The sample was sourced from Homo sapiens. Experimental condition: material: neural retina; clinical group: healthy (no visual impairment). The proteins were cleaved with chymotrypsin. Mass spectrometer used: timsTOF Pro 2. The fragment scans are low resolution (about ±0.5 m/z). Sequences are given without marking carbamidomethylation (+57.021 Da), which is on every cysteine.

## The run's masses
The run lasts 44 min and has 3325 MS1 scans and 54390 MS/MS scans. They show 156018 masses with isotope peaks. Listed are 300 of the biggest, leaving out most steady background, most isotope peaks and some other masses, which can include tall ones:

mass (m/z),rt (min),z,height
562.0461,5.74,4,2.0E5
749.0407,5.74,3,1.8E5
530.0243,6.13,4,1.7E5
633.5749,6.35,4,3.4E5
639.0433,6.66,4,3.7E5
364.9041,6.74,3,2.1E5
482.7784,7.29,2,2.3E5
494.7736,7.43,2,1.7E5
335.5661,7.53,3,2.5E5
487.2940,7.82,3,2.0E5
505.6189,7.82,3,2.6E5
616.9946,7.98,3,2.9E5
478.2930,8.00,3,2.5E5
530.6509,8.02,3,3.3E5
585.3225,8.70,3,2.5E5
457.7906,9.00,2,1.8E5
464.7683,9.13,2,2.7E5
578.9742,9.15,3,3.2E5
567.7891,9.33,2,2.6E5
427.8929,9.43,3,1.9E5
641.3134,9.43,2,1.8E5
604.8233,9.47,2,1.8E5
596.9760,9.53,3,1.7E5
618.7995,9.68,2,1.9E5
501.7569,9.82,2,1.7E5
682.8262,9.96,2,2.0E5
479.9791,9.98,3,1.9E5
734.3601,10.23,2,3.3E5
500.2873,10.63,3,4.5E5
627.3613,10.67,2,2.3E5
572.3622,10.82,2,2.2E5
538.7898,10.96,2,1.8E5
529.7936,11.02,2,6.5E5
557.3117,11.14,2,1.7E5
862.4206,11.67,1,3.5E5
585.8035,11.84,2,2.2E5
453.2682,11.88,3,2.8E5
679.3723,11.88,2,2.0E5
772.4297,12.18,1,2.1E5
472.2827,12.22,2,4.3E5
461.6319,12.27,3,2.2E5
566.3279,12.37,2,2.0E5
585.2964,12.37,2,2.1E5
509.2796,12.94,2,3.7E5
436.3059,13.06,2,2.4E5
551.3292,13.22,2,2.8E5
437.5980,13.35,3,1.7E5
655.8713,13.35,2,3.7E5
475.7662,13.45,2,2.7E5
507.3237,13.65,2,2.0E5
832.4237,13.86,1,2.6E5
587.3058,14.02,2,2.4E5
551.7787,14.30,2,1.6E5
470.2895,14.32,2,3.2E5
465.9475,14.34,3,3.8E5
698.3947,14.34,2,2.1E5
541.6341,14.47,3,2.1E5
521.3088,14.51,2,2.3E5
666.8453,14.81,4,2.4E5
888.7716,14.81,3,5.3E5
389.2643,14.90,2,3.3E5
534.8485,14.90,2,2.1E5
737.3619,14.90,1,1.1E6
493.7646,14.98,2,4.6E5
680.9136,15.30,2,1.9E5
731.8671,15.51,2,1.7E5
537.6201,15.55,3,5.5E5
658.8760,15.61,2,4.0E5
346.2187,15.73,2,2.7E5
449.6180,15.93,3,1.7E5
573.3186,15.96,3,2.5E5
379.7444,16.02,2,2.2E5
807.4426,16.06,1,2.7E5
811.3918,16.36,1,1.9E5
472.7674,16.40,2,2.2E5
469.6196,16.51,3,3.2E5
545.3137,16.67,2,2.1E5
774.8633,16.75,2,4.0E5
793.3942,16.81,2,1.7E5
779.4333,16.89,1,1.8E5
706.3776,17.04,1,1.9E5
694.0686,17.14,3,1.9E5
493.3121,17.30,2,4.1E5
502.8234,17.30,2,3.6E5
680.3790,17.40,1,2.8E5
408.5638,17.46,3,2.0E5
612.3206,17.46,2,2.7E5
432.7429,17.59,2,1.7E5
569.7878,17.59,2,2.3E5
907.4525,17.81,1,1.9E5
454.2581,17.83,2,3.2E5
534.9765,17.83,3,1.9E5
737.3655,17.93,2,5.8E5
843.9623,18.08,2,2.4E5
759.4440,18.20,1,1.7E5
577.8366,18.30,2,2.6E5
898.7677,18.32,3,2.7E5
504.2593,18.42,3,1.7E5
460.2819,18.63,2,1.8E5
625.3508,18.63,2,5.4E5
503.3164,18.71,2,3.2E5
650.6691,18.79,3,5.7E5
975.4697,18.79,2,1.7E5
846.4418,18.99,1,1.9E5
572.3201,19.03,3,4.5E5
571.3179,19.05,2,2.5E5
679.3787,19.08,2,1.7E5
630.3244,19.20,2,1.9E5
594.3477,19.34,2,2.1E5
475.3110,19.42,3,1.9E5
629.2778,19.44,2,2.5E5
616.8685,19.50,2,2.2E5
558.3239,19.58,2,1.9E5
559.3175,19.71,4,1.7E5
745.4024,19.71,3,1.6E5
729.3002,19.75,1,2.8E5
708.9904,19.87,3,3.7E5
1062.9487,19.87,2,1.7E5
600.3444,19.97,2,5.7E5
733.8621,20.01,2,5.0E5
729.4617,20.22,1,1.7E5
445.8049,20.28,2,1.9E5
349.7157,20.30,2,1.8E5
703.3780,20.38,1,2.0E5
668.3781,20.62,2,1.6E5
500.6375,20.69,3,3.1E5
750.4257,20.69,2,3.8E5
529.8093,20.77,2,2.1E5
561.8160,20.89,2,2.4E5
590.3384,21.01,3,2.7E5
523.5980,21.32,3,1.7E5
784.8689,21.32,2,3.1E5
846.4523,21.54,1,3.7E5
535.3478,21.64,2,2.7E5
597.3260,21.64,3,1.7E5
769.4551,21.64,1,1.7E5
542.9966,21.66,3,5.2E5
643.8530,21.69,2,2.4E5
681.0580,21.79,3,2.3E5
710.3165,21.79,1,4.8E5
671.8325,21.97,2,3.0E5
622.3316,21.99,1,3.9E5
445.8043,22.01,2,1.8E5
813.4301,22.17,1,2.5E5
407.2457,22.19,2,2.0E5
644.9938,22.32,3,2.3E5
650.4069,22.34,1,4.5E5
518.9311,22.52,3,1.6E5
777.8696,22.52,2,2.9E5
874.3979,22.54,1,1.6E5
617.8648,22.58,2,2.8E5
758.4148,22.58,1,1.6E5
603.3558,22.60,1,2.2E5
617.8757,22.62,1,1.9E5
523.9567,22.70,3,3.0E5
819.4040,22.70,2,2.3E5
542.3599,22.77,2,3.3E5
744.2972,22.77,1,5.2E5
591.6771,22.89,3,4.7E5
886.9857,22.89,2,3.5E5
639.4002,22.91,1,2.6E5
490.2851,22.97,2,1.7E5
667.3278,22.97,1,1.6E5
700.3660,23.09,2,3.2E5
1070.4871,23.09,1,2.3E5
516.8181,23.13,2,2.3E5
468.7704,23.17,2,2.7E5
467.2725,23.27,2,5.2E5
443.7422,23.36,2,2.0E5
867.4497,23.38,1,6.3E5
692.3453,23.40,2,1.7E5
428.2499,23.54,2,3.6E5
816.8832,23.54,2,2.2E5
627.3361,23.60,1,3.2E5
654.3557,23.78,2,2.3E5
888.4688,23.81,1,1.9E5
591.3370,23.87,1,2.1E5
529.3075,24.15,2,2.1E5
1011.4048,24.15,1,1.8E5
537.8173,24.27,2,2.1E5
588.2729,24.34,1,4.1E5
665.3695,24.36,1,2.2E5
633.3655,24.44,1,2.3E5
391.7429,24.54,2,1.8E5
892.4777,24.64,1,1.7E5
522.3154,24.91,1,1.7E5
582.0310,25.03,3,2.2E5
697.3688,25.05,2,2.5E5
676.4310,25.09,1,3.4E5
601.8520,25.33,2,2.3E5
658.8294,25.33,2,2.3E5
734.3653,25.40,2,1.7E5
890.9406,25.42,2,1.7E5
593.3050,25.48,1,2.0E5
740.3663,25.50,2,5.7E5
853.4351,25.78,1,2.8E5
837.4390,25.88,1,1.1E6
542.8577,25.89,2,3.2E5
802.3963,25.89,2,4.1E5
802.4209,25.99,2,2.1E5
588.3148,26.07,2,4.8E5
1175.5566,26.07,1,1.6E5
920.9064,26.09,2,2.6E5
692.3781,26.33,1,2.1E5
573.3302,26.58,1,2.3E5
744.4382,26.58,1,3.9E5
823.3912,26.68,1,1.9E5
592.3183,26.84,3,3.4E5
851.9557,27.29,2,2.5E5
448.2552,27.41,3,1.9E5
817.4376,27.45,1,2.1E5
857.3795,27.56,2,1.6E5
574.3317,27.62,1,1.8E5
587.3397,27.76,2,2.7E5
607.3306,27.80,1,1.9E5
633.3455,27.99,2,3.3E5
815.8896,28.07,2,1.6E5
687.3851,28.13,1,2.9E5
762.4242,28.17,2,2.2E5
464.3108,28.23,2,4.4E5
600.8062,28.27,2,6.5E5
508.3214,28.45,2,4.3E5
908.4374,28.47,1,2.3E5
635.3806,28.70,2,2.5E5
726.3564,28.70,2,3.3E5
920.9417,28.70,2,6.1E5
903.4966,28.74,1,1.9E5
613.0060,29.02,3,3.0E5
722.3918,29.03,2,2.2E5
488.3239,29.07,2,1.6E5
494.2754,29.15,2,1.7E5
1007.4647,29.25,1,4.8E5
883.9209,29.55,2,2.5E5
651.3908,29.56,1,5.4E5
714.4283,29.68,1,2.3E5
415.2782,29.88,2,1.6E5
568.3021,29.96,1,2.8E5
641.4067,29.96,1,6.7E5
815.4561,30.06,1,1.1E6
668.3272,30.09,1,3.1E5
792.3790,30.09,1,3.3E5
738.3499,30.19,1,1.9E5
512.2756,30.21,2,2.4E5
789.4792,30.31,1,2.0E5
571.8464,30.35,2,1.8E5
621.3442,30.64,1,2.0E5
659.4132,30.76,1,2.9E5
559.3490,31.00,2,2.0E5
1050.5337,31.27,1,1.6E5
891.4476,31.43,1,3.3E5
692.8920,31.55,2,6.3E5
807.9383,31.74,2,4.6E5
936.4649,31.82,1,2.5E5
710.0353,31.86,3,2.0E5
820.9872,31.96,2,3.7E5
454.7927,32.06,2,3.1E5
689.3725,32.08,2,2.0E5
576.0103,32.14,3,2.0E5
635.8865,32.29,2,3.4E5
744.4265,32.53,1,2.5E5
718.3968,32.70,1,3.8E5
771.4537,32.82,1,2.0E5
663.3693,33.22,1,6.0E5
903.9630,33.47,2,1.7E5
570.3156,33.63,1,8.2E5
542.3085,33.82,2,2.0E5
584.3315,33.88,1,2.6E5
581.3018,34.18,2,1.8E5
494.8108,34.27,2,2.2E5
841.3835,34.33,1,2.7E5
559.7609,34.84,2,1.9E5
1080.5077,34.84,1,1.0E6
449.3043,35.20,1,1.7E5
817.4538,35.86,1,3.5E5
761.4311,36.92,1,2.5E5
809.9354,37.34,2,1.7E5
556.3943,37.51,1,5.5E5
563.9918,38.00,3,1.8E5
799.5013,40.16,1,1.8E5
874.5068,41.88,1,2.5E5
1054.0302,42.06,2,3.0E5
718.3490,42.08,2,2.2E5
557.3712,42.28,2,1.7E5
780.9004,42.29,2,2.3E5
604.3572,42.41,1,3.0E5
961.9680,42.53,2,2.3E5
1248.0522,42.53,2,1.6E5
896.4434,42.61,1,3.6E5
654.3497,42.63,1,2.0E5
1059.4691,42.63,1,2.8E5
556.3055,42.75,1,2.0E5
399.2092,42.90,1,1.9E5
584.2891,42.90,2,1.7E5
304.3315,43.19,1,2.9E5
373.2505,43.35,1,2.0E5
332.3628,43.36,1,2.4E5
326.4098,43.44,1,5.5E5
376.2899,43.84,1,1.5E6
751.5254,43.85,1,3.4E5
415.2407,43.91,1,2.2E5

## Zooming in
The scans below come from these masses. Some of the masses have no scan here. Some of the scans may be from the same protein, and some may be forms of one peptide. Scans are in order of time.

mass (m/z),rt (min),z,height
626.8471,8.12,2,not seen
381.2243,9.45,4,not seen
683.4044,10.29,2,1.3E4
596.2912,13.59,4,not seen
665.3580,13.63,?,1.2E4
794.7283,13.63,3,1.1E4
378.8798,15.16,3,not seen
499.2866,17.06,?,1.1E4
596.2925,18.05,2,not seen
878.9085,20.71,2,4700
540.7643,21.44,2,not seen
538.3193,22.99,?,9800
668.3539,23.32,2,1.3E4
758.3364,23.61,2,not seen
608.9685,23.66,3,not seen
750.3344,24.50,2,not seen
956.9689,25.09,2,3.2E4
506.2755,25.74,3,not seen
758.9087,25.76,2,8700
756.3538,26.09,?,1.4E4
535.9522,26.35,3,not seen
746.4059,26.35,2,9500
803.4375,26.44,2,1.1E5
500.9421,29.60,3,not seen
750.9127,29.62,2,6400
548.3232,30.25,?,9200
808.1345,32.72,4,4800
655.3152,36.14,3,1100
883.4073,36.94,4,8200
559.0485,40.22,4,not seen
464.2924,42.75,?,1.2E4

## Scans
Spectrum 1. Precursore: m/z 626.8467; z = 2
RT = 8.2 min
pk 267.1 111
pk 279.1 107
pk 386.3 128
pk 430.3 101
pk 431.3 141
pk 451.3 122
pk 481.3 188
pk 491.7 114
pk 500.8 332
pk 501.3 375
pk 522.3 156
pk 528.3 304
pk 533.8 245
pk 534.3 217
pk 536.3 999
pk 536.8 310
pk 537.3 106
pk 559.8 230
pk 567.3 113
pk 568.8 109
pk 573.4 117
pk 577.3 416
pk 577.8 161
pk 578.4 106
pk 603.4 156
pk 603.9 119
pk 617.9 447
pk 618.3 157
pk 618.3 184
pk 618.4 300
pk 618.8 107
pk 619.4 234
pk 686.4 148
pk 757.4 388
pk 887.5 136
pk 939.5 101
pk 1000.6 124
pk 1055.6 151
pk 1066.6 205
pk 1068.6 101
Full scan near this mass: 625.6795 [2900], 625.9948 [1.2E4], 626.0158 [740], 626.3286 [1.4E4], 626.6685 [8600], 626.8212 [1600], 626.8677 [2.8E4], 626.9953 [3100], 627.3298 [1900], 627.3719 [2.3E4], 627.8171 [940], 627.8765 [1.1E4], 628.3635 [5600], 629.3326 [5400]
Fragment ions: 430.3: b4; 500.8: b10++; 533.8: y10++; 536.3: b11++; 577.3: y11++; 617.9: prec-H2O++; 887.5: b9; 1000.6: b10; 1066.6: y10
Matches:
1. VSKDGKSKGIAY (99%)

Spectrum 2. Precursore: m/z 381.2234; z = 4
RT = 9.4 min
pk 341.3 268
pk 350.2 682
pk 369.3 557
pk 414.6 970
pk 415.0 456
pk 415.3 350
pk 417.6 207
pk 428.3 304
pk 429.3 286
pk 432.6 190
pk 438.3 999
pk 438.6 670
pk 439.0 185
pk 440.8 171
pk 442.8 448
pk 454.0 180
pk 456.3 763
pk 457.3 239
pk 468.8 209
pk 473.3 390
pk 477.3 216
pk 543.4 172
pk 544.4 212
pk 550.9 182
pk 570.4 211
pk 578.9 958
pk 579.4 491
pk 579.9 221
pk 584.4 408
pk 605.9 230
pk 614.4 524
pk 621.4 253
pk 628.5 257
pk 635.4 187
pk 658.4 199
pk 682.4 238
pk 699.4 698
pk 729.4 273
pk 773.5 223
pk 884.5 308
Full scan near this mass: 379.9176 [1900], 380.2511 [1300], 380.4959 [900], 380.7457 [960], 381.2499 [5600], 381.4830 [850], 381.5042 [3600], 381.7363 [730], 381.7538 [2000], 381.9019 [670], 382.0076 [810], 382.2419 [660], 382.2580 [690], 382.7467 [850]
Fragment ions: 341.3: a3; 350.2: b6++; 369.3: b3; 438.3: b4-H2O; 442.8: b8++; 456.3: b4; 457.3: b4 iso1; 477.3: b9-H2O++; 578.9: b11++; 584.4: b5; 635.4: b12++; 682.4: b6-NH3; 699.4: b6; 884.5: b8
Matches:
1. RLVSKDGKSKGIAY (99%)

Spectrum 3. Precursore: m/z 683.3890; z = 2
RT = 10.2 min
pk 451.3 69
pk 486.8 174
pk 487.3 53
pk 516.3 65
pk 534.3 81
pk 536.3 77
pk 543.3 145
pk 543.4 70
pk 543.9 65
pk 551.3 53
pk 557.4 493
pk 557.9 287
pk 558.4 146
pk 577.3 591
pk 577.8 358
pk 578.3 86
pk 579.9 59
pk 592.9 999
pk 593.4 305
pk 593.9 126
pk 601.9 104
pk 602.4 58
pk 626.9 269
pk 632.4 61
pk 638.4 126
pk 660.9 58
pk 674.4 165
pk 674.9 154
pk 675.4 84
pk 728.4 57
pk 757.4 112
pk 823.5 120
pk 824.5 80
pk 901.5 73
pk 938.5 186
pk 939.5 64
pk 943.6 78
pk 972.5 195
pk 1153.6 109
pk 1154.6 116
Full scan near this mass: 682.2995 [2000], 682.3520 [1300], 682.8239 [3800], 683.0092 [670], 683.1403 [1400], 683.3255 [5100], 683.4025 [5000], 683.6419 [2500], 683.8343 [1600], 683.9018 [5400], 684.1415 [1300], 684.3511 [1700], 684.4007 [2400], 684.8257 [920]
Relative to scan 1, the neutral mass is about 113.08 Da heavier. The peaks in common include that scan's y11++. Shifted by that mass, divided by the ion's charge: scan 1's b4 to 543.3 (b5 here), b10++ to 557.4 (b11++ here), b11++ to 592.9 (b12++ here).
Fragment ions: 543.3: b5; 551.3: y5; 557.4: b11++; 577.3: y11++; 592.9: b12++; 626.9: y12++; 638.4: y6; 674.4: prec-H2O++; 728.4: b7; 823.5: y8; 824.5: y8 iso1; 938.5: y9; 939.5: y9 iso1; 943.6: b9; 972.5: a10; 1153.6: y11
Matches:
1. LVSKDGKSKGIAY (99%)

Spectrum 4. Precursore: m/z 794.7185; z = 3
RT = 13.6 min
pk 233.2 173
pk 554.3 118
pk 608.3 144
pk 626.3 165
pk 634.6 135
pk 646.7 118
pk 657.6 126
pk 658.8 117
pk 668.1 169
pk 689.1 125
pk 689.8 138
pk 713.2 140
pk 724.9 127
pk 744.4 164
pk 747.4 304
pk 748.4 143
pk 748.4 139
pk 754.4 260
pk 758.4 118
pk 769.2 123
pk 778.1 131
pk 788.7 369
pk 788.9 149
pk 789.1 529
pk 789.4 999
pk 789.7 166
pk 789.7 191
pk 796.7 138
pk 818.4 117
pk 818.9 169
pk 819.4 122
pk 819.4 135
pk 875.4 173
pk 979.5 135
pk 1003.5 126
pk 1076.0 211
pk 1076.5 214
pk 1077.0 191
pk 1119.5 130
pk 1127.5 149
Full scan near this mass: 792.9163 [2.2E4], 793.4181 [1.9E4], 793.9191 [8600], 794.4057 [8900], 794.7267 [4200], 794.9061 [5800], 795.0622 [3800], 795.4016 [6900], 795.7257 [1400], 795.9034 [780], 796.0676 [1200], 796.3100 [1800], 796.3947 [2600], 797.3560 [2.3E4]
Fragment ions: 747.4: y7; 748.4: y7 iso1; 754.4: b13++; 789.1: prec-H2O+++; 818.4: b14++; 819.4: y14++; 875.4: y8; 1003.5: y9; 1076.0: b19++; 1127.5: y20++
Matches:
1. KTEADAEKTFEEKQGTEIDGR (90%)

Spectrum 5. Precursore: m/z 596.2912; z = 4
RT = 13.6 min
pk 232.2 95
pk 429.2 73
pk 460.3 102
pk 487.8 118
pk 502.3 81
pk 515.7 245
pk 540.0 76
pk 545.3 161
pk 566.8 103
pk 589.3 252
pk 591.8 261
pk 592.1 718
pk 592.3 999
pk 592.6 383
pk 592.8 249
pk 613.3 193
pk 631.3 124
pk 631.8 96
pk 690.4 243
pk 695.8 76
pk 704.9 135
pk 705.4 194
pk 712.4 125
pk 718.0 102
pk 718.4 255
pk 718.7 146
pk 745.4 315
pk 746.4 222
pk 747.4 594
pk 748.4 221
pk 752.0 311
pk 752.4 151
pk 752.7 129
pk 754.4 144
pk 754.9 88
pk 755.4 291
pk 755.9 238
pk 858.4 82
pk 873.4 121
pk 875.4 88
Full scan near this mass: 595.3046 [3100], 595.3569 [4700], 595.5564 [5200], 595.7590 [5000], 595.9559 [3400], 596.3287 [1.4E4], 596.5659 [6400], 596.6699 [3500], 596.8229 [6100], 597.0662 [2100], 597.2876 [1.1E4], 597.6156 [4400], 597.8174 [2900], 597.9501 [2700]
Same neutral mass as scan 4, at another charge and at about the same time. Recurring here: scan 4's b13++, y7 and y8.
Fragment ions: 232.2: y2; 429.2: y8-H2O++; 460.3: y4; 487.8: b9++; 502.3: y9++; 545.3: b5; 566.8: y10++; 589.3: y5; 592.1: prec-H2O++++; 631.3: y11++; 690.4: y6; 695.8: y12-H2O++; 704.9: y12++; 718.7: y19+++; 745.4: b7; 747.4: y7; 748.4: y7 iso1; 752.0: y20+++; 754.4: b13++; 755.4: y13++; 858.4: y8-NH3; 873.4: b8; 875.4: y8
Matches:
1. KTEADAEKTFEEKQGTEIDGR (99%)

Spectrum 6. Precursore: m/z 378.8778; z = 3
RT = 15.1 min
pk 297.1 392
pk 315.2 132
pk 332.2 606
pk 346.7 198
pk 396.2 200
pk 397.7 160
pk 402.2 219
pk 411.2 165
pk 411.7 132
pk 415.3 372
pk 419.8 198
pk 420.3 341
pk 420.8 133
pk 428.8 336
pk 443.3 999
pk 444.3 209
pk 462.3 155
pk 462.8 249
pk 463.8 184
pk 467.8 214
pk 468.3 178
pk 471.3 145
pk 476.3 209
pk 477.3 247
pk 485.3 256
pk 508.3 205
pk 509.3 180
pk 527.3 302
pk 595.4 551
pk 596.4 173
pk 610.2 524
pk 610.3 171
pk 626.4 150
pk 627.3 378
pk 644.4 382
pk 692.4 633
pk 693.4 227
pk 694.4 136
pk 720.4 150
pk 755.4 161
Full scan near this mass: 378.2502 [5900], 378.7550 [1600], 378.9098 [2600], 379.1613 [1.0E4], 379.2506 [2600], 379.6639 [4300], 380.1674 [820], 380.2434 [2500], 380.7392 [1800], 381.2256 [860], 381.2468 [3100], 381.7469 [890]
Fragment ions: 315.2: b3; 346.7: y6++; 419.8: b8-H2O++; 428.8: b8++; 443.3: b4; 444.3: b4 iso1; 476.3: b9-H2O++; 485.3: b9++; 508.3: y4; 595.4: y5; 596.4: y5 iso1; 627.3: b6; 692.4: y6; 693.4: y6 iso1; 755.4: b7
Matches:
1. ARSQPSKTLF (99%)

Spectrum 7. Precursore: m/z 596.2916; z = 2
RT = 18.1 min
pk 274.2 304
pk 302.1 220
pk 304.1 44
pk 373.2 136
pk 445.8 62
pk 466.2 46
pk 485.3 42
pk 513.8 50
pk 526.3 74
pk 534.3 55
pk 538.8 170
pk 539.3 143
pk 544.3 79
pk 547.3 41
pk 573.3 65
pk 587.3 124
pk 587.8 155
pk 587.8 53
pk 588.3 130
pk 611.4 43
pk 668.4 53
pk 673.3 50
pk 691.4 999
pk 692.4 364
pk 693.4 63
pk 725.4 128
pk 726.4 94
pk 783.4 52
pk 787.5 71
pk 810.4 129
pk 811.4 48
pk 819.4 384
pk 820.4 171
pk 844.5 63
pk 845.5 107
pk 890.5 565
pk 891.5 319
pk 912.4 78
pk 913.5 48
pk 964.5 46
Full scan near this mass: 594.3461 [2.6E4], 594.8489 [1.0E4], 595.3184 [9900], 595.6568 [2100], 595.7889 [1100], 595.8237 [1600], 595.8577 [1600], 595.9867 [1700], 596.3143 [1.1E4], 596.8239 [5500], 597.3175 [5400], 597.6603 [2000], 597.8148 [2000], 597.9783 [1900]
Fragment ions: 274.2: a2; 302.1: b2; 373.2: b3; 445.8: y9++; 466.2: y5; 485.3: b9++; 513.8: b10++; 538.8: y10++; 587.3: prec-H2O++; 673.3: y7-H2O; 691.4: y7; 692.4: y7 iso1; 726.4: b6; 783.4: b7; 819.4: y8; 820.4: y8 iso1; 890.5: y9; 891.5: y9 iso1; 912.4: b8; 913.5: b8 iso1
Matches:
1. DWAKPKGEGGF (99%)

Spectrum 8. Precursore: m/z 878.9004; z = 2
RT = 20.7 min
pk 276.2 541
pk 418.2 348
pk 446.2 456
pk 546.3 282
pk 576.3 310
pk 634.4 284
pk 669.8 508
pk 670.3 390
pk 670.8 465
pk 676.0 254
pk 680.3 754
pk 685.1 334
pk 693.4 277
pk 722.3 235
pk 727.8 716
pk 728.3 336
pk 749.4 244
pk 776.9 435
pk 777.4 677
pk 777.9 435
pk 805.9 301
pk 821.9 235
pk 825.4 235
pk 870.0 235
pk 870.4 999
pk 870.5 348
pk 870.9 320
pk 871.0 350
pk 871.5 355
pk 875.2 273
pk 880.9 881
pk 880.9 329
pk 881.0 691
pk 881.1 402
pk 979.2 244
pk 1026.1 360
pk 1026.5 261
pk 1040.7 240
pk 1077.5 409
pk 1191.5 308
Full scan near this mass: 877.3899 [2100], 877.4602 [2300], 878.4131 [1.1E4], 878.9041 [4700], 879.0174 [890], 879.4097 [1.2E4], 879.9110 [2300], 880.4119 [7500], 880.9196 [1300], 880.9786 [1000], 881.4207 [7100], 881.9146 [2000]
Fragment ions: 276.2: y2 or a3; 418.2: y4; 546.3: y5; 669.8: y12++; 680.3: b6; 749.4: b7-H2O; 776.9: y14++; 870.0: prec-H2O++; 1077.5: y10; 1191.5: y11
Matches:
1. GFVDFNSEEDAKAAKE (90%)

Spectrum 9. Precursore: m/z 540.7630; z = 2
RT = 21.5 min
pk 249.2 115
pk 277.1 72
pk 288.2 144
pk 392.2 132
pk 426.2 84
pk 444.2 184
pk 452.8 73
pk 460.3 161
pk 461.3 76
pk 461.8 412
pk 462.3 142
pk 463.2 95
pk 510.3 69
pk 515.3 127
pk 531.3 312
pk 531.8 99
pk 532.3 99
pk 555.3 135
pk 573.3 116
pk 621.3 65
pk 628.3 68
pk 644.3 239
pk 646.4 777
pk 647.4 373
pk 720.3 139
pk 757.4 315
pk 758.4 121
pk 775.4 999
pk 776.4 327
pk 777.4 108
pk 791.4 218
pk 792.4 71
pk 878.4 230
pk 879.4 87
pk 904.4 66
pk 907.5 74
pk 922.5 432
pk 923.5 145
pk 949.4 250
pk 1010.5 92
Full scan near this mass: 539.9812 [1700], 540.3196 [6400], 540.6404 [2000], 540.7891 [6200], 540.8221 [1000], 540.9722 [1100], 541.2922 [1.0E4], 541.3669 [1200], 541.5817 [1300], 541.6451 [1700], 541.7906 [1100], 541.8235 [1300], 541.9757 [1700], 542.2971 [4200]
Fragment ions: 288.2: b3-H2O; 452.8: y8-H2O++; 460.3: y4; 461.8: y8++; 531.3: y5; 531.8: prec-H2O++; 621.3: b6; 628.3: y6-H2O; 646.4: y6; 647.4: y6 iso1; 775.4: y7; 776.4: y7 iso1; 878.4: b8; 879.4: b8 iso1; 904.4: y8-H2O; 922.5: y8; 923.5: y8 iso1; 949.4: b9
Matches:
1. ASFEDAKEAL (99%)

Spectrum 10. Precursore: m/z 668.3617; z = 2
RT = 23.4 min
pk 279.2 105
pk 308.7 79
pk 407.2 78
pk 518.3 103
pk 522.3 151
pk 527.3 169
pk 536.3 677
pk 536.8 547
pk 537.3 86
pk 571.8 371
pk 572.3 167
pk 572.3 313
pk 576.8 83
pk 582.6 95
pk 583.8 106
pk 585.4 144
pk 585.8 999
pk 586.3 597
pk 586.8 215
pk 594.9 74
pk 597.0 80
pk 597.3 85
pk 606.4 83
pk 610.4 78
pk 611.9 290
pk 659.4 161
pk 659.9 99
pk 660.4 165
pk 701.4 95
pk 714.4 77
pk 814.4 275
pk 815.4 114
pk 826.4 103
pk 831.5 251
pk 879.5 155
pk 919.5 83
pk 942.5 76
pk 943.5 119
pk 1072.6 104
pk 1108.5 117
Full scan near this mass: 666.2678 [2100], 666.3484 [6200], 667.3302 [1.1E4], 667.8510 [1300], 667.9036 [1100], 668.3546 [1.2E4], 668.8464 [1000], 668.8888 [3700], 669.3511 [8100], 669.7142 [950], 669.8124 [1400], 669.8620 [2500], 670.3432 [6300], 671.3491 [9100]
Fragment ions: 522.3: y4; 536.3: b9++; 572.3: b5; 585.8: b10++; 659.4: prec-H2O++; 701.4: b6; 814.4: b7; 815.4: b7 iso1; 879.5: y7; 942.5: b8; 1108.5: y9
Matches:
1. KVTQDELKEVF (99%)

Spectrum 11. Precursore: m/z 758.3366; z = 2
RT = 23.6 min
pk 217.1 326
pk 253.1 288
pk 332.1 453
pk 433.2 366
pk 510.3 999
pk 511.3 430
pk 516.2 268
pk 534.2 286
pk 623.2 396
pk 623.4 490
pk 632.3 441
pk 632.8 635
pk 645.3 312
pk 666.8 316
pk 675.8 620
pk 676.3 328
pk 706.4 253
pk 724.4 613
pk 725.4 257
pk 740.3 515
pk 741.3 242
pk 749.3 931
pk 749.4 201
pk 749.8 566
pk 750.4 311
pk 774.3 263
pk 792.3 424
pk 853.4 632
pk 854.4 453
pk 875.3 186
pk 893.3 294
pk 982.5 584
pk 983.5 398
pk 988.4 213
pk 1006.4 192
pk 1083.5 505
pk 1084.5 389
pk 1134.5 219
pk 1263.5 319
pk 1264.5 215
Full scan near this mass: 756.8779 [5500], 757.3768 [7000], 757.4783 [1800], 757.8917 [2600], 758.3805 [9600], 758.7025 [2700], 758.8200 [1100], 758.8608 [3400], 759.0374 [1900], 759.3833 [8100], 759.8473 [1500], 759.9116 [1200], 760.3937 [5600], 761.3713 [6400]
Fragment ions: 217.1: b2; 253.1: y2; 332.1: b3; 433.2: b4; 510.3: y4; 511.3: y4 iso1; 516.2: b5-H2O; 534.2: b5; 623.4: y5; 632.3: b11++; 645.3: b6-H2O; 675.8: b12++; 706.4: y6-H2O; 724.4: y6; 725.4: y6 iso1; 749.3: prec-H2O++; 774.3: b7-H2O; 792.3: b7; 853.4: y7; 875.3: b8-H2O; 893.3: b8; 982.5: y8; 983.5: y8 iso1; 988.4: b9-H2O; 1006.4: b9; 1083.5: y9; 1084.5: y9 iso1; 1134.5: b10; 1263.5: b11; 1264.5: b11 iso1
Matches:
1. SEDTTEETLKESF (99%)

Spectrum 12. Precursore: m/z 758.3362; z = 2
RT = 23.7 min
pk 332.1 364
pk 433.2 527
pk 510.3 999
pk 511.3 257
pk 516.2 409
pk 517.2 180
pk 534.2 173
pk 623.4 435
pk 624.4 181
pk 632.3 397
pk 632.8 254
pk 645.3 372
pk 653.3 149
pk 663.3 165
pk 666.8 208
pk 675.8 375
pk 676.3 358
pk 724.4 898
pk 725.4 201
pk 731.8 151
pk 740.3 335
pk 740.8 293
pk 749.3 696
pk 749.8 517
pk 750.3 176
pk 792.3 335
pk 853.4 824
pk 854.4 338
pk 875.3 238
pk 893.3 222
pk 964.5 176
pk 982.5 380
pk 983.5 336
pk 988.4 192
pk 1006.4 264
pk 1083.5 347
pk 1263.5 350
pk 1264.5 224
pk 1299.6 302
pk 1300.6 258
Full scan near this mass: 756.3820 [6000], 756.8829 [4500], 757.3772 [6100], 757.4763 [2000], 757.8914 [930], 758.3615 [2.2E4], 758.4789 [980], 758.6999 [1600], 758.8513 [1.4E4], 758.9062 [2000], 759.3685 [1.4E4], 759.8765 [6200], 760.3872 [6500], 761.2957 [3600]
The same precursor as scan 11 and at about the same time. Shared peaks include that scan's b11++, b12++, y4, y5, y6, y7, y8 and y9.
Fragment ions: 332.1: b3; 433.2: b4; 510.3: y4; 511.3: y4 iso1; 516.2: b5-H2O; 517.2: b5-H2O iso1; 534.2: b5; 623.4: y5; 624.4: y5 iso1; 632.3: b11++; 645.3: b6-H2O; 663.3: b6; 675.8: b12++; 724.4: y6; 725.4: y6 iso1; 749.3: prec-H2O++; 792.3: b7; 853.4: y7; 854.4: y7 iso1; 875.3: b8-H2O; 893.3: b8; 964.5: y8-H2O; 982.5: y8; 988.4: b9-H2O; 1006.4: b9; 1083.5: y9; 1263.5: b11; 1264.5: b11 iso1; 1299.6: y11; 1300.6: y11 iso1
Matches:
1. SEDTTEETLKESF (99%)

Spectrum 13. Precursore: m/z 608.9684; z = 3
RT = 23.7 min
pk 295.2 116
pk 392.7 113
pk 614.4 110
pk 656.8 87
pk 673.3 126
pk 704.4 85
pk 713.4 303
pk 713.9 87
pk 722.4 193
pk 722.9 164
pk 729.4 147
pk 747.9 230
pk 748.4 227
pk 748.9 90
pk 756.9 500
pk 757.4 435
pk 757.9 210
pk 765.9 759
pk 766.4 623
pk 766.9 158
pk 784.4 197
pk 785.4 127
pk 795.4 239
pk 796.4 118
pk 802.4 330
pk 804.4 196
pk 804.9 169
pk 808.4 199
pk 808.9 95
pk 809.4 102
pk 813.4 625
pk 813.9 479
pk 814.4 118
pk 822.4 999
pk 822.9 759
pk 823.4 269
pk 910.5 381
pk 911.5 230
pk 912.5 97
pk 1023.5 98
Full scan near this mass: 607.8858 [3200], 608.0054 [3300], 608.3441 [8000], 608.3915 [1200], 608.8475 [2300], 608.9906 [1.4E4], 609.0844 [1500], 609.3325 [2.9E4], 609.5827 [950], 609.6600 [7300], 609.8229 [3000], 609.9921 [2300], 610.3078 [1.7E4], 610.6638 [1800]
Fragment ions: 295.2: y2; 656.8: b12-H2O++; 673.3: b6; 713.4: b13-H2O++; 722.4: b13++; 756.9: b14-H2O++; 765.9: b14++; 784.4: b7-H2O or y14++; 795.4: y7; 796.4: y7 iso1; 802.4: b7; 813.4: b15-H2O++; 822.4: b15++; 910.5: y8; 911.5: y8 iso1; 1023.5: y9
Matches:
1. EEKQGTEIDGRSISLY (99%)

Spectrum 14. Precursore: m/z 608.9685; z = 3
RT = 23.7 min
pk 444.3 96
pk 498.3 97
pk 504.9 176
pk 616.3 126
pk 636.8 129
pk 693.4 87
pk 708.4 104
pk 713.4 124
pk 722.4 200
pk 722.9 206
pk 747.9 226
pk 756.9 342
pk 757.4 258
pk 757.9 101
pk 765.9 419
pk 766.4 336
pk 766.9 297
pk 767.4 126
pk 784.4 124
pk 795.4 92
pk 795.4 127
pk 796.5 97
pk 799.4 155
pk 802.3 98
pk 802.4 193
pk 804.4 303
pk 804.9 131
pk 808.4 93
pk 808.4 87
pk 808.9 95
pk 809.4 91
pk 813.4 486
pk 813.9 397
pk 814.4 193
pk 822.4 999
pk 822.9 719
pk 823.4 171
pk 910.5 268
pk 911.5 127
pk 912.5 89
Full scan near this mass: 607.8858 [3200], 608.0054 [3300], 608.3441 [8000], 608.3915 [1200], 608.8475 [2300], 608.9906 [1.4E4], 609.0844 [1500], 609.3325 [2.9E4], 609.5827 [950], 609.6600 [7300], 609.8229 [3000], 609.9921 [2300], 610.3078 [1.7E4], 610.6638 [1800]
Same precursor as scan 13 and at about the same time. The peaks in common include that scan's b7, b13++, b14++, b15++, y7 and y8.
Fragment ions: 498.3: b4-NH3; 722.4: b13++; 756.9: b14-H2O++; 765.9: b14++; 784.4: b7-H2O or y14++; 795.4: y7; 802.4: b7; 813.4: b15-H2O++; 822.4: b15++; 910.5: y8; 911.5: y8 iso1
Matches:
1. EEKQGTEIDGRSISLY (90%)

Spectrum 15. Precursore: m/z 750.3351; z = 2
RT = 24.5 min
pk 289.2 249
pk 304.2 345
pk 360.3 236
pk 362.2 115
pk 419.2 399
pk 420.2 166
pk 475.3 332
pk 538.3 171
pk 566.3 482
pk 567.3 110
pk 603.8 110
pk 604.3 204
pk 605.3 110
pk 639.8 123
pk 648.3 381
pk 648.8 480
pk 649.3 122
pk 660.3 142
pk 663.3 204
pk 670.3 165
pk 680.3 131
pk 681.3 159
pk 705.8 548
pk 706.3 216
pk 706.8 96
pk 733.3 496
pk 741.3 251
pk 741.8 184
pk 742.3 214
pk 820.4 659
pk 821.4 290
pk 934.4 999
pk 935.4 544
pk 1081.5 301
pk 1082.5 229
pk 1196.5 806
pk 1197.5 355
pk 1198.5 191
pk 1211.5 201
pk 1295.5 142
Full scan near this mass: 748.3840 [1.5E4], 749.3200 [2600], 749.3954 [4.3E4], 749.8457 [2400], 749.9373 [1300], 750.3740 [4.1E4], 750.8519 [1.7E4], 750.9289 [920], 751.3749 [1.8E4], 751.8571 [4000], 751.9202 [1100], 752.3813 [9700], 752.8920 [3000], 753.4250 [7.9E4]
Relative to scan 8, this peptide measures about 257.13 Da lighter. Shared peaks include scan 8's b6. Shifted by that mass, divided by the ion's charge: that scan's y5 to 289.2 (y3 here), y10 to 820.4 (y8 here), y11 to 934.4 (y9 here), y14++ to 648.3 (y12++ here).
Fragment ions: 289.2: y3; 304.2: b3; 360.3: y4; 419.2: b4; 475.3: y5; 538.3: a5; 566.3: b5; 567.3: b5 iso1; 604.3: y6; 648.3: y12++; 663.3: b6-NH3; 670.3: b12++; 680.3: b6; 705.8: b13++; 733.3: y7; 741.3: prec-H2O++; 820.4: y8; 821.4: y8 iso1; 934.4: y9; 935.4: y9 iso1; 1081.5: y10; 1082.5: y10 iso1; 1196.5: y11; 1197.5: y11 iso1; 1211.5: b11; 1295.5: y12
Matches:
1. GFVDFNSEEDAKAA (99%)

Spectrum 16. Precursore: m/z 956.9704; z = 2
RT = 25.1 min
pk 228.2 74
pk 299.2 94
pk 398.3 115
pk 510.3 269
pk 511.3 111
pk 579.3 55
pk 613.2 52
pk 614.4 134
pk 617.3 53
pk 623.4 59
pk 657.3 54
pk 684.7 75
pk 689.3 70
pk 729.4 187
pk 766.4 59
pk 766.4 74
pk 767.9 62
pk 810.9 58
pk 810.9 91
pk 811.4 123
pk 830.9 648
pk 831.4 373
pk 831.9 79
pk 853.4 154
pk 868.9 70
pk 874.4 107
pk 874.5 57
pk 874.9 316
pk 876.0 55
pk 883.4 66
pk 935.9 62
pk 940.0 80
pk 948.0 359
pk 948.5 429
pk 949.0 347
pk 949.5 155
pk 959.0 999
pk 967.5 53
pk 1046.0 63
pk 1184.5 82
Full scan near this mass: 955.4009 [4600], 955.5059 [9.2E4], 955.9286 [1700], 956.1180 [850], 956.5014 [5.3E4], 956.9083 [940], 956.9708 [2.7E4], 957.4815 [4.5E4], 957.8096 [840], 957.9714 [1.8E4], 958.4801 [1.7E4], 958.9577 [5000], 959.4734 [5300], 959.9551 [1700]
Compared with scan 11, this peptide measures about 397.27 Da heavier. The peaks in common include that scan's y4, y5 and y7. Moved by the same mass, divided by the ion's charge: that scan's b2 to 614.4 (b6 here), b3 to 729.4 (b7 here), b11++ to 830.9 (b15++ here), b12++ to 874.4 (b16++ here).
Fragment ions: 228.2: b2; 398.3: b4; 510.3: y4; 511.3: y4 iso1; 614.4: b6; 623.4: y5; 729.4: b7; 766.4: b14++; 830.9: b15++; 853.4: y7; 874.4: b16++; 948.0: prec-H2O++; 1184.5: y10
Matches:
1. VKGLSEDTTEETLKESF (99%)

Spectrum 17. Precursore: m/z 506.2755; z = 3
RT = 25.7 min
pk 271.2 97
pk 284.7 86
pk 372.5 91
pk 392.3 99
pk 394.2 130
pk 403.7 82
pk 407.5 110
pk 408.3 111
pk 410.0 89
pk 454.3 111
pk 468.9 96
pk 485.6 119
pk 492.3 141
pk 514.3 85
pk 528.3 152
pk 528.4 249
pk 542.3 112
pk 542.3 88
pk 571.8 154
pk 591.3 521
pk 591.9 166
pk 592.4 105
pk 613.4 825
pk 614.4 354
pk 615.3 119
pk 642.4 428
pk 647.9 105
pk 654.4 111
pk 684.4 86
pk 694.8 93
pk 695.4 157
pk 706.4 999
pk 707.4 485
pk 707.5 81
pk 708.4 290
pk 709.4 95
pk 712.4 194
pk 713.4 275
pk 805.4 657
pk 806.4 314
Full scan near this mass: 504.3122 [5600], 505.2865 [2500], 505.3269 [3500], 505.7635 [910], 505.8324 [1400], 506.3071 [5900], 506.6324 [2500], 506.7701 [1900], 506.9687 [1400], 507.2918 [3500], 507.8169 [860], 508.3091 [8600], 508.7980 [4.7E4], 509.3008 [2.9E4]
Fragment ions: 492.3: y4; 514.3: a5; 542.3: b5; 591.3: y5; 613.4: b6; 614.4: b6 iso1; 647.9: b12++; 706.4: y6; 707.4: y6 iso1; 712.4: b7; 805.4: y7; 806.4: y7 iso1
Matches:
1. AKNDLAVVDVRIGM[+15.9949] (99%)

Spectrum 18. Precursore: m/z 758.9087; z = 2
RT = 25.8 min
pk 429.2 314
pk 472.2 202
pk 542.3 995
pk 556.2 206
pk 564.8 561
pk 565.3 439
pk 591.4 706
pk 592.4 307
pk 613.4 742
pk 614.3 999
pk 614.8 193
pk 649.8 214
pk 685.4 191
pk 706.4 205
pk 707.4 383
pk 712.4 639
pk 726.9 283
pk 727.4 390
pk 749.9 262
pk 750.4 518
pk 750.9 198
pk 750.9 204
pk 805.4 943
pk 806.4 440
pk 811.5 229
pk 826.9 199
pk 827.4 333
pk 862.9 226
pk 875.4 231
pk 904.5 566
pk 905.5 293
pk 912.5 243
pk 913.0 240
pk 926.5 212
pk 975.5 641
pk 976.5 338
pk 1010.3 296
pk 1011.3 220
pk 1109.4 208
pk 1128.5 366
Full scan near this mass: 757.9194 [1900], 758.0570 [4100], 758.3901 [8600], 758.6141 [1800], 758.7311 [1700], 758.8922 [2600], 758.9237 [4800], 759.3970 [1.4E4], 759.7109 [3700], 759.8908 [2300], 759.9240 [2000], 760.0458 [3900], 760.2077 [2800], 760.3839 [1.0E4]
Same neutral mass as scan 17, at another charge and at about the same time. The peaks in common include scan 17's b5, b6, b7, y5, y6 and y7.
Fragment ions: 429.2: b4; 542.3: b5; 591.4: y5; 592.4: y5 iso1; 613.4: b6; 706.4: y6; 712.4: b7; 749.9: prec-H2O++; 805.4: y7; 806.4: y7 iso1; 811.5: b8; 904.5: y8; 905.5: y8 iso1; 926.5: b9; 975.5: y9; 976.5: y9 iso1
Matches:
1. AKNDLAVVDVRIGM[+15.9949] (90%)

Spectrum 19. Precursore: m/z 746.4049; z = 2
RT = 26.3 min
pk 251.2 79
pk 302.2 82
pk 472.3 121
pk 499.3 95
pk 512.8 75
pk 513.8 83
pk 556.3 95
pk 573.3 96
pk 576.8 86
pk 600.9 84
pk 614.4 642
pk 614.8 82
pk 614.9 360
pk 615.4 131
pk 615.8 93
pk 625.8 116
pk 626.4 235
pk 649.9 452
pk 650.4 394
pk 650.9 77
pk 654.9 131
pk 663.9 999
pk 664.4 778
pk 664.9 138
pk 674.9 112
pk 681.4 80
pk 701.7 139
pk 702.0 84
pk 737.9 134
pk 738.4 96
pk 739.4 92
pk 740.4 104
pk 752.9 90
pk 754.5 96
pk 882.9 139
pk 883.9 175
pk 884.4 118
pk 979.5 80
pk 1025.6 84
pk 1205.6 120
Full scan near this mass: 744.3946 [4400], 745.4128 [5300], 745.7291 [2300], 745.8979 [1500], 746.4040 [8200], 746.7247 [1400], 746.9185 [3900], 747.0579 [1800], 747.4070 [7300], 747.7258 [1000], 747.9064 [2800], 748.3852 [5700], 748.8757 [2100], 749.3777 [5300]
Fragment ions: 614.4: b12++; 626.4: b6; 663.9: b13++; 738.4: y7; 754.5: b7; 979.5: y9; 1025.6: b10; 1205.6: y11
Matches:
1. KSAPELKTGISDVF (99%)

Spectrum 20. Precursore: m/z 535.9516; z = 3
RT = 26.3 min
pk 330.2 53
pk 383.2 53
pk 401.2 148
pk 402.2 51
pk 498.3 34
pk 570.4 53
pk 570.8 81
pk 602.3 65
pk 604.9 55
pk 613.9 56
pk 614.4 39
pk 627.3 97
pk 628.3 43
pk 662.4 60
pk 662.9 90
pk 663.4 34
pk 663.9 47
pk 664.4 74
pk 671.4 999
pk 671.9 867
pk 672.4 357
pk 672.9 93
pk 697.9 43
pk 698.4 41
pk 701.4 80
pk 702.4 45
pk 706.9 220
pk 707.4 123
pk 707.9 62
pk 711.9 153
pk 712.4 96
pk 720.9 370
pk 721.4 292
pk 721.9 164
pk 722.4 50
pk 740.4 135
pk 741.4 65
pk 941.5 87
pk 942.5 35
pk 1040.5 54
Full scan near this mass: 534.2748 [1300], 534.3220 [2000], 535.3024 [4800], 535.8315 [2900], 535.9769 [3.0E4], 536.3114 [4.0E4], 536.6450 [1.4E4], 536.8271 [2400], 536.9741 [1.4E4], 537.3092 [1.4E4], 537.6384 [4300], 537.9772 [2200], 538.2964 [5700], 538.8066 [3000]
Compared with scan 19, the neutral mass is about 114.04 Da heavier. Shifted by that mass, divided by the ion's charge: that scan's b6 to 740.4 (b7 here), b12++ to 671.4 (b13++ here), b13++ to 720.9 (b14++ here).
Fragment ions: 330.2: b3; 383.2: b4-H2O; 401.2: b4; 402.2: b4 iso1; 498.3: b5; 570.4: b11++; 604.9: b12-H2O++; 613.9: b12++; 627.3: b6; 628.3: b6 iso1; 662.4: b13-H2O++; 671.4: b13++; 711.9: b14-H2O++; 720.9: b14++; 740.4: b7; 741.4: b7 iso1
Matches:
1. NKSAPELKTGISDVF (99%)

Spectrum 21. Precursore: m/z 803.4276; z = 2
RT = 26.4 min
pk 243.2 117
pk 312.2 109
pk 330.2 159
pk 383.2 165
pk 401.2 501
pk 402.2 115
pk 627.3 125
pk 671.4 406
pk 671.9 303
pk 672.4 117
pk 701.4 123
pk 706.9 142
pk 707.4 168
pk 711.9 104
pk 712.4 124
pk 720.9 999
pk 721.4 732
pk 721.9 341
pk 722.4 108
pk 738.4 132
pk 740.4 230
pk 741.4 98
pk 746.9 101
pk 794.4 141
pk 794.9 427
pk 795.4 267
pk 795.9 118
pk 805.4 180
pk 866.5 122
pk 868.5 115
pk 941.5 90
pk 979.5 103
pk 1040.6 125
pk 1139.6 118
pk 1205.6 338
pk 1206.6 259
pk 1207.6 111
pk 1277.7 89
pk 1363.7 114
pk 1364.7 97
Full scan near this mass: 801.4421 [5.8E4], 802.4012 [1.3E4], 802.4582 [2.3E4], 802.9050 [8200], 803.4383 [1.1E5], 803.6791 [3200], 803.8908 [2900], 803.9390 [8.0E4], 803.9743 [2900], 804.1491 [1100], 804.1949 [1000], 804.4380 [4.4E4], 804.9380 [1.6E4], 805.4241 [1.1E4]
Same neutral mass as scan 20, in a different charge state and at about the same time. Recurring here: that scan's b3, b4, b6, b7, b13++ and b14++.
Fragment ions: 243.2: b2; 312.2: b3-H2O; 330.2: b3; 383.2: b4-H2O; 401.2: b4; 402.2: b4 iso1; 627.3: b6; 671.4: b13++; 720.9: b14++; 738.4: y7; 740.4: b7; 741.4: b7 iso1; 794.4: prec-H2O++; 866.5: y8; 868.5: b8; 979.5: y9; 1139.6: b11; 1205.6: y11; 1206.6: y11 iso1; 1363.7: y13; 1364.7: y13 iso1
Matches:
1. NKSAPELKTGISDVF (99%)

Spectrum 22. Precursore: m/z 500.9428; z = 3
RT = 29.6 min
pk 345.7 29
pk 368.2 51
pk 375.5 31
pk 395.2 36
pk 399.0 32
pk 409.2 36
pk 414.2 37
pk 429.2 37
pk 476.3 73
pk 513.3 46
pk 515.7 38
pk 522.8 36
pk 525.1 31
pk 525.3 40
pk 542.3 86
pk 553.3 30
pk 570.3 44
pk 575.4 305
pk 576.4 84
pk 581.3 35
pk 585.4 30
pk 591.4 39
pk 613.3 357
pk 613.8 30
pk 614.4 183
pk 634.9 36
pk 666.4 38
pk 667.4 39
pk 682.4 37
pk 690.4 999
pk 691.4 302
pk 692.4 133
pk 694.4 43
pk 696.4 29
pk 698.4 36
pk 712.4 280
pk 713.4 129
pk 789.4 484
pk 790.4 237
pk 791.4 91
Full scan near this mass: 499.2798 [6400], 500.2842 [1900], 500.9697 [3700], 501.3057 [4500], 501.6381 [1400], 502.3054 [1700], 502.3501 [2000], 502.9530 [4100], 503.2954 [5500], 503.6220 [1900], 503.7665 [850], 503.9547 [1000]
Against scan 18, the neutral mass is about 16.00 Da lighter. Shared peaks include that scan's b4, b5, b6 and b7. Shifted by that mass: scan 18's y5 to 575.4, y6 to 690.4, y7 to 789.4.
Fragment ions: 395.2: y7++; 429.2: b4; 476.3: y4; 513.3: b10++; 525.3: b5-NH3; 542.3: b5; 575.4: y5; 576.4: y5 iso1; 591.4: b11++; 613.3: b6; 690.4: y6; 691.4: y6 iso1; 694.4: b7-H2O; 712.4: b7; 713.4: b7 iso1; 789.4: y7; 790.4: y7 iso1
Matches:
1. AKNDLAVVDVRIGM (99%)

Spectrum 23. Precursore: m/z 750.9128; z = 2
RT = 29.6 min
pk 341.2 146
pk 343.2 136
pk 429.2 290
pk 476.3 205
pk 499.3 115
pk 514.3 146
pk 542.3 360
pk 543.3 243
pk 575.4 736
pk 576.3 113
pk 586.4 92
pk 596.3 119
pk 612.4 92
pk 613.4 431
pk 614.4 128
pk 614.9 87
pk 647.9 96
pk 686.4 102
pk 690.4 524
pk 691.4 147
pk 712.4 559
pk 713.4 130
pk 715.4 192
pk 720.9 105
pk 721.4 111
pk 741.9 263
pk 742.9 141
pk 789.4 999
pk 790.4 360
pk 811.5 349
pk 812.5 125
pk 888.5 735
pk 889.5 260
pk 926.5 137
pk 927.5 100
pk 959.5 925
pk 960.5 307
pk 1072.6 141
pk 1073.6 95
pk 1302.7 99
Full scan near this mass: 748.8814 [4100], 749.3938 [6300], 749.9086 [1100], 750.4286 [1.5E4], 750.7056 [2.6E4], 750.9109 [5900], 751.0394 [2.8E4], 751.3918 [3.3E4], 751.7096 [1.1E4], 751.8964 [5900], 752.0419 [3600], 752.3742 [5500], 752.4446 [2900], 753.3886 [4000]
The same neutral mass as scan 22, at another charge and at about the same time. Recurring here: scan 22's b4, b5, b6, b7, y4, y5, y6 and y7.
Fragment ions: 429.2: b4; 476.3: y4; 514.3: a5; 542.3: b5; 575.4: y5; 576.3: y5 iso1; 596.3: b6-NH3; 613.4: b6; 614.4: b6 iso1; 647.9: b12++; 690.4: y6; 691.4: y6 iso1; 712.4: b7; 713.4: b7 iso1; 715.4: y13++; 741.9: prec-H2O++; 789.4: y7; 790.4: y7 iso1; 811.5: b8; 812.5: b8 iso1; 888.5: y8; 889.5: y8 iso1; 926.5: b9; 927.5: b9 iso1; 959.5: y9; 960.5: y9 iso1; 1072.6: y10; 1073.6: y10 iso1
Matches:
1. AKNDLAVVDVRIGM (99%)

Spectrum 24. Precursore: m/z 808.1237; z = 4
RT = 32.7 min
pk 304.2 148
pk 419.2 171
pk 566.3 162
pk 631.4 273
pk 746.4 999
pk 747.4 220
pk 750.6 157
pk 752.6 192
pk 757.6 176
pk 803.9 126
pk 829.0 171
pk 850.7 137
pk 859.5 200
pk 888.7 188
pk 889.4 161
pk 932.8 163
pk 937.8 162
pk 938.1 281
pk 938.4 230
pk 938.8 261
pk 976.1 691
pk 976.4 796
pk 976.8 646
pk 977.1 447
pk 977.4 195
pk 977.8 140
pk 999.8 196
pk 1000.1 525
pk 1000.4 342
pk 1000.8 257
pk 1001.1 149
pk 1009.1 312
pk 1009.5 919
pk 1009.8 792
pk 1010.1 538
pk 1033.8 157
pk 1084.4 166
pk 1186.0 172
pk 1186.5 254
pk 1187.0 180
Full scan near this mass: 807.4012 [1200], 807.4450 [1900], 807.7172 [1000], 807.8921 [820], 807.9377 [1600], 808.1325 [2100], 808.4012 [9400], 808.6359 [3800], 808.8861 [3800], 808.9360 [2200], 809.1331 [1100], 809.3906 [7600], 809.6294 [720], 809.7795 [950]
Compared with scan 15, the neutral mass is about 1729.81 Da heavier. Shared peaks include scan 15's b3, b4 and b5.
Fragment ions: 304.2: b3; 419.2: b4; 566.3: b5; 631.4: y6; 746.4: y7; 747.4: y7 iso1; 803.9: prec-H2O++++; 829.0: b23+++; 850.7: y24+++; 859.5: y8; 938.1: y26+++; 976.4: y27+++; 1000.1: b28+++; 1009.5: y28+++; 1010.1: y19++; 1033.8: b29+++; 1186.5: b22++
Matches:
1. GFVDFNSEEDAKAAKEAMEDGEIDGNKVTL (90%)

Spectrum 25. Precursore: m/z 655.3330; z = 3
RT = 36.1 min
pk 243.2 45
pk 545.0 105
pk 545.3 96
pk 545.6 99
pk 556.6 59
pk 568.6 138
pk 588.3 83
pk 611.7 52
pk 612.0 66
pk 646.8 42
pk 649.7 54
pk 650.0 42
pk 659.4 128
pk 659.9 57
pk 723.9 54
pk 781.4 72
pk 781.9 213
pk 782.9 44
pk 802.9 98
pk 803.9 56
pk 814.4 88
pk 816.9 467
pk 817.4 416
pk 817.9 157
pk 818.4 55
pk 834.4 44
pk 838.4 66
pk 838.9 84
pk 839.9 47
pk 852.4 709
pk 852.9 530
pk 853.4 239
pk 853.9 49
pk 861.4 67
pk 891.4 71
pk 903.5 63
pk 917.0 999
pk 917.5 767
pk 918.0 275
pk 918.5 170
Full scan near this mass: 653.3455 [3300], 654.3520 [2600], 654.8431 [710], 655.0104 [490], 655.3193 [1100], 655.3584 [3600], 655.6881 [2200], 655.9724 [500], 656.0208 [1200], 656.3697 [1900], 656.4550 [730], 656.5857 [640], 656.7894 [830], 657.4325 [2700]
Fragment ions: 243.2: y2-H2O; 545.0: b14+++; 568.6: b15+++; 659.4: b11++; 723.9: b12++; 781.4: b13++; 814.4: b7; 816.9: b14++; 852.4: b15++; 917.0: b16++
Matches:
1. KVTQDELKEVFEDAAEI (99%)

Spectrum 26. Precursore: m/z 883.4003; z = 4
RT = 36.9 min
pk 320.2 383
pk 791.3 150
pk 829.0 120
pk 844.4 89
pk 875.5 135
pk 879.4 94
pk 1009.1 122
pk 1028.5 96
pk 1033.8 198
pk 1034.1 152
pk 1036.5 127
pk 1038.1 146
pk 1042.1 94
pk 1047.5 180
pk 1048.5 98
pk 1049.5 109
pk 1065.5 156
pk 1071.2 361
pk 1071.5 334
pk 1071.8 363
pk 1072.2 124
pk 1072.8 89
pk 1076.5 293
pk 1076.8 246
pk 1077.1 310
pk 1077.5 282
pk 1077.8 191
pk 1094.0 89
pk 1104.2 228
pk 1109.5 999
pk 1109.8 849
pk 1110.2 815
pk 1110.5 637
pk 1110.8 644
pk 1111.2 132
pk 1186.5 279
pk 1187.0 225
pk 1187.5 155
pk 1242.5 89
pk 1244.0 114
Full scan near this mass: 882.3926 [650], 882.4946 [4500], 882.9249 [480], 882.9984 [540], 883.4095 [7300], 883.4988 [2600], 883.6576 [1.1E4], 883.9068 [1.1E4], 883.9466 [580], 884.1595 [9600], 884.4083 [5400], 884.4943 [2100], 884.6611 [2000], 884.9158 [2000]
Against scan 24, the neutral mass is about 301.11 Da heavier. Recurring here: that scan's b22++, b23+++ and b29+++. Moved by the same mass, divided by the ion's charge: that scan's y7 to 1047.5 (y9 here), y27+++ to 1076.8 (y29+++ here).
Fragment ions: 320.2: y2; 791.3: b22+++; 829.0: b23+++; 875.5: y7; 1033.8: b29+++; 1047.5: y9; 1048.5: y9 iso1; 1071.5: b30+++; 1076.8: y29+++; 1109.5: y30+++ or b31+++; 1186.5: b22++; 1242.5: b23++
Matches:
1. GFVDFNSEEDAKAAKEAMEDGEIDGNKVTLDW (90%)

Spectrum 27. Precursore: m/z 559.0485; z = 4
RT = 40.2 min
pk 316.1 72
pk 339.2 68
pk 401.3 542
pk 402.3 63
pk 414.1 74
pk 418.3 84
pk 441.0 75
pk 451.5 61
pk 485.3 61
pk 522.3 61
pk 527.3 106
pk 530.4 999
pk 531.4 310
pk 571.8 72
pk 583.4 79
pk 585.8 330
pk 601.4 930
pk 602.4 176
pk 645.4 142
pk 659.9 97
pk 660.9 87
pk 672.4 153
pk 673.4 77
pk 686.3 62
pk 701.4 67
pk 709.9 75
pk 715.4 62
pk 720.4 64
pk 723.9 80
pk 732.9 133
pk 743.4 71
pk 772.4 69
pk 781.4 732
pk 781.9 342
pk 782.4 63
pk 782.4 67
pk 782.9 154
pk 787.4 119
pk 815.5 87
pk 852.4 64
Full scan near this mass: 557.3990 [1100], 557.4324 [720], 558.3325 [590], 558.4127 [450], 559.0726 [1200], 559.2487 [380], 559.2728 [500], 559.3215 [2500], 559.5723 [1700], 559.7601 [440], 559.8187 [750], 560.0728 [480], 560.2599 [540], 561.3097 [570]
Relative to scan 25, the neutral mass is about 269.19 Da heavier. Shared peaks include that scan's b12++, b13++ and b15++.
Fragment ions: 401.3: y3; 402.3: y3 iso1; 527.3: b9-H2O++; 530.4: y4; 531.4: y4 iso1; 583.4: y5-H2O; 585.8: b10++; 601.4: y5; 602.4: y5 iso1; 672.4: y6; 701.4: b6; 723.9: b12++; 772.4: b13-H2O++; 781.4: b13++; 787.4: y7; 852.4: b15++
Matches:
1. KVTQDELKEVFEDAAEIRL (99%)

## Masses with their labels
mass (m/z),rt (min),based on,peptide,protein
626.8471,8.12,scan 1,VSKDGKSKGIAY,NCL
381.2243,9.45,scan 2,RLVSKDGKSKGIAY,NCL
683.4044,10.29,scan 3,LVSKDGKSKGIAY,NCL
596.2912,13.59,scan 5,KTEADAEKTFEEKQGTEIDGR,NCL
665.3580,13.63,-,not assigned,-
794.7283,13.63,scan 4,KTEADAEKTFEEKQGTEIDGR,NCL
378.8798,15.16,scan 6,ARSQPSKTLF,NCL
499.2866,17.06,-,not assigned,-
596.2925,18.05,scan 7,DWAKPKGEGGF,NCL
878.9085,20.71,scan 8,GFVDFNSEEDAKAAKE,NCL
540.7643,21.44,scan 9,ASFEDAKEAL,NCL
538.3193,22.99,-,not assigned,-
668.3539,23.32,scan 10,KVTQDELKEVF,NCL
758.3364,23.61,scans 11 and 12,SEDTTEETLKESF,NCL
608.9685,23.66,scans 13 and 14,EEKQGTEIDGRSISLY,NCL
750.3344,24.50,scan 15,GFVDFNSEEDAKAA,NCL
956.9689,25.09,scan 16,VKGLSEDTTEETLKESF,NCL
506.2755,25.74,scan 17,AKNDLAVVDVRIGM[+15.9949],NCL
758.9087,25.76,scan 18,AKNDLAVVDVRIGM[+15.9949],NCL
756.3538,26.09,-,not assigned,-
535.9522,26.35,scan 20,NKSAPELKTGISDVF,NCL
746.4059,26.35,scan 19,KSAPELKTGISDVF,NCL
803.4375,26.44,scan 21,NKSAPELKTGISDVF,NCL
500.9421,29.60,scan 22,AKNDLAVVDVRIGM,NCL
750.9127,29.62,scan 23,AKNDLAVVDVRIGM,NCL
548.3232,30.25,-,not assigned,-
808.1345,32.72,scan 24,GFVDFNSEEDAKAAKEAMEDGEIDGNKVTL,NCL
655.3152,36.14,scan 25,KVTQDELKEVFEDAAEI,NCL
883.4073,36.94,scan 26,GFVDFNSEEDAKAAKEAMEDGEIDGNKVTLDW,NCL
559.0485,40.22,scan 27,KVTQDELKEVFEDAAEIRL,NCL
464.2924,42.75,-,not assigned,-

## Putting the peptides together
- Scans 1, 2, 3, 4, 5, 6, 7, 8, 9, 10, 11, 12, 13, 14, 15, 16, 17, 18, 19, 20, 21, 22, 23, 24, 25, 26 and 27: 20 peptides of Nucleolin (NCL, P19338). These scans cover residues 317-345, 403-433, 437-462, 531-540, 566-592 and 613-653 of its 710 residues.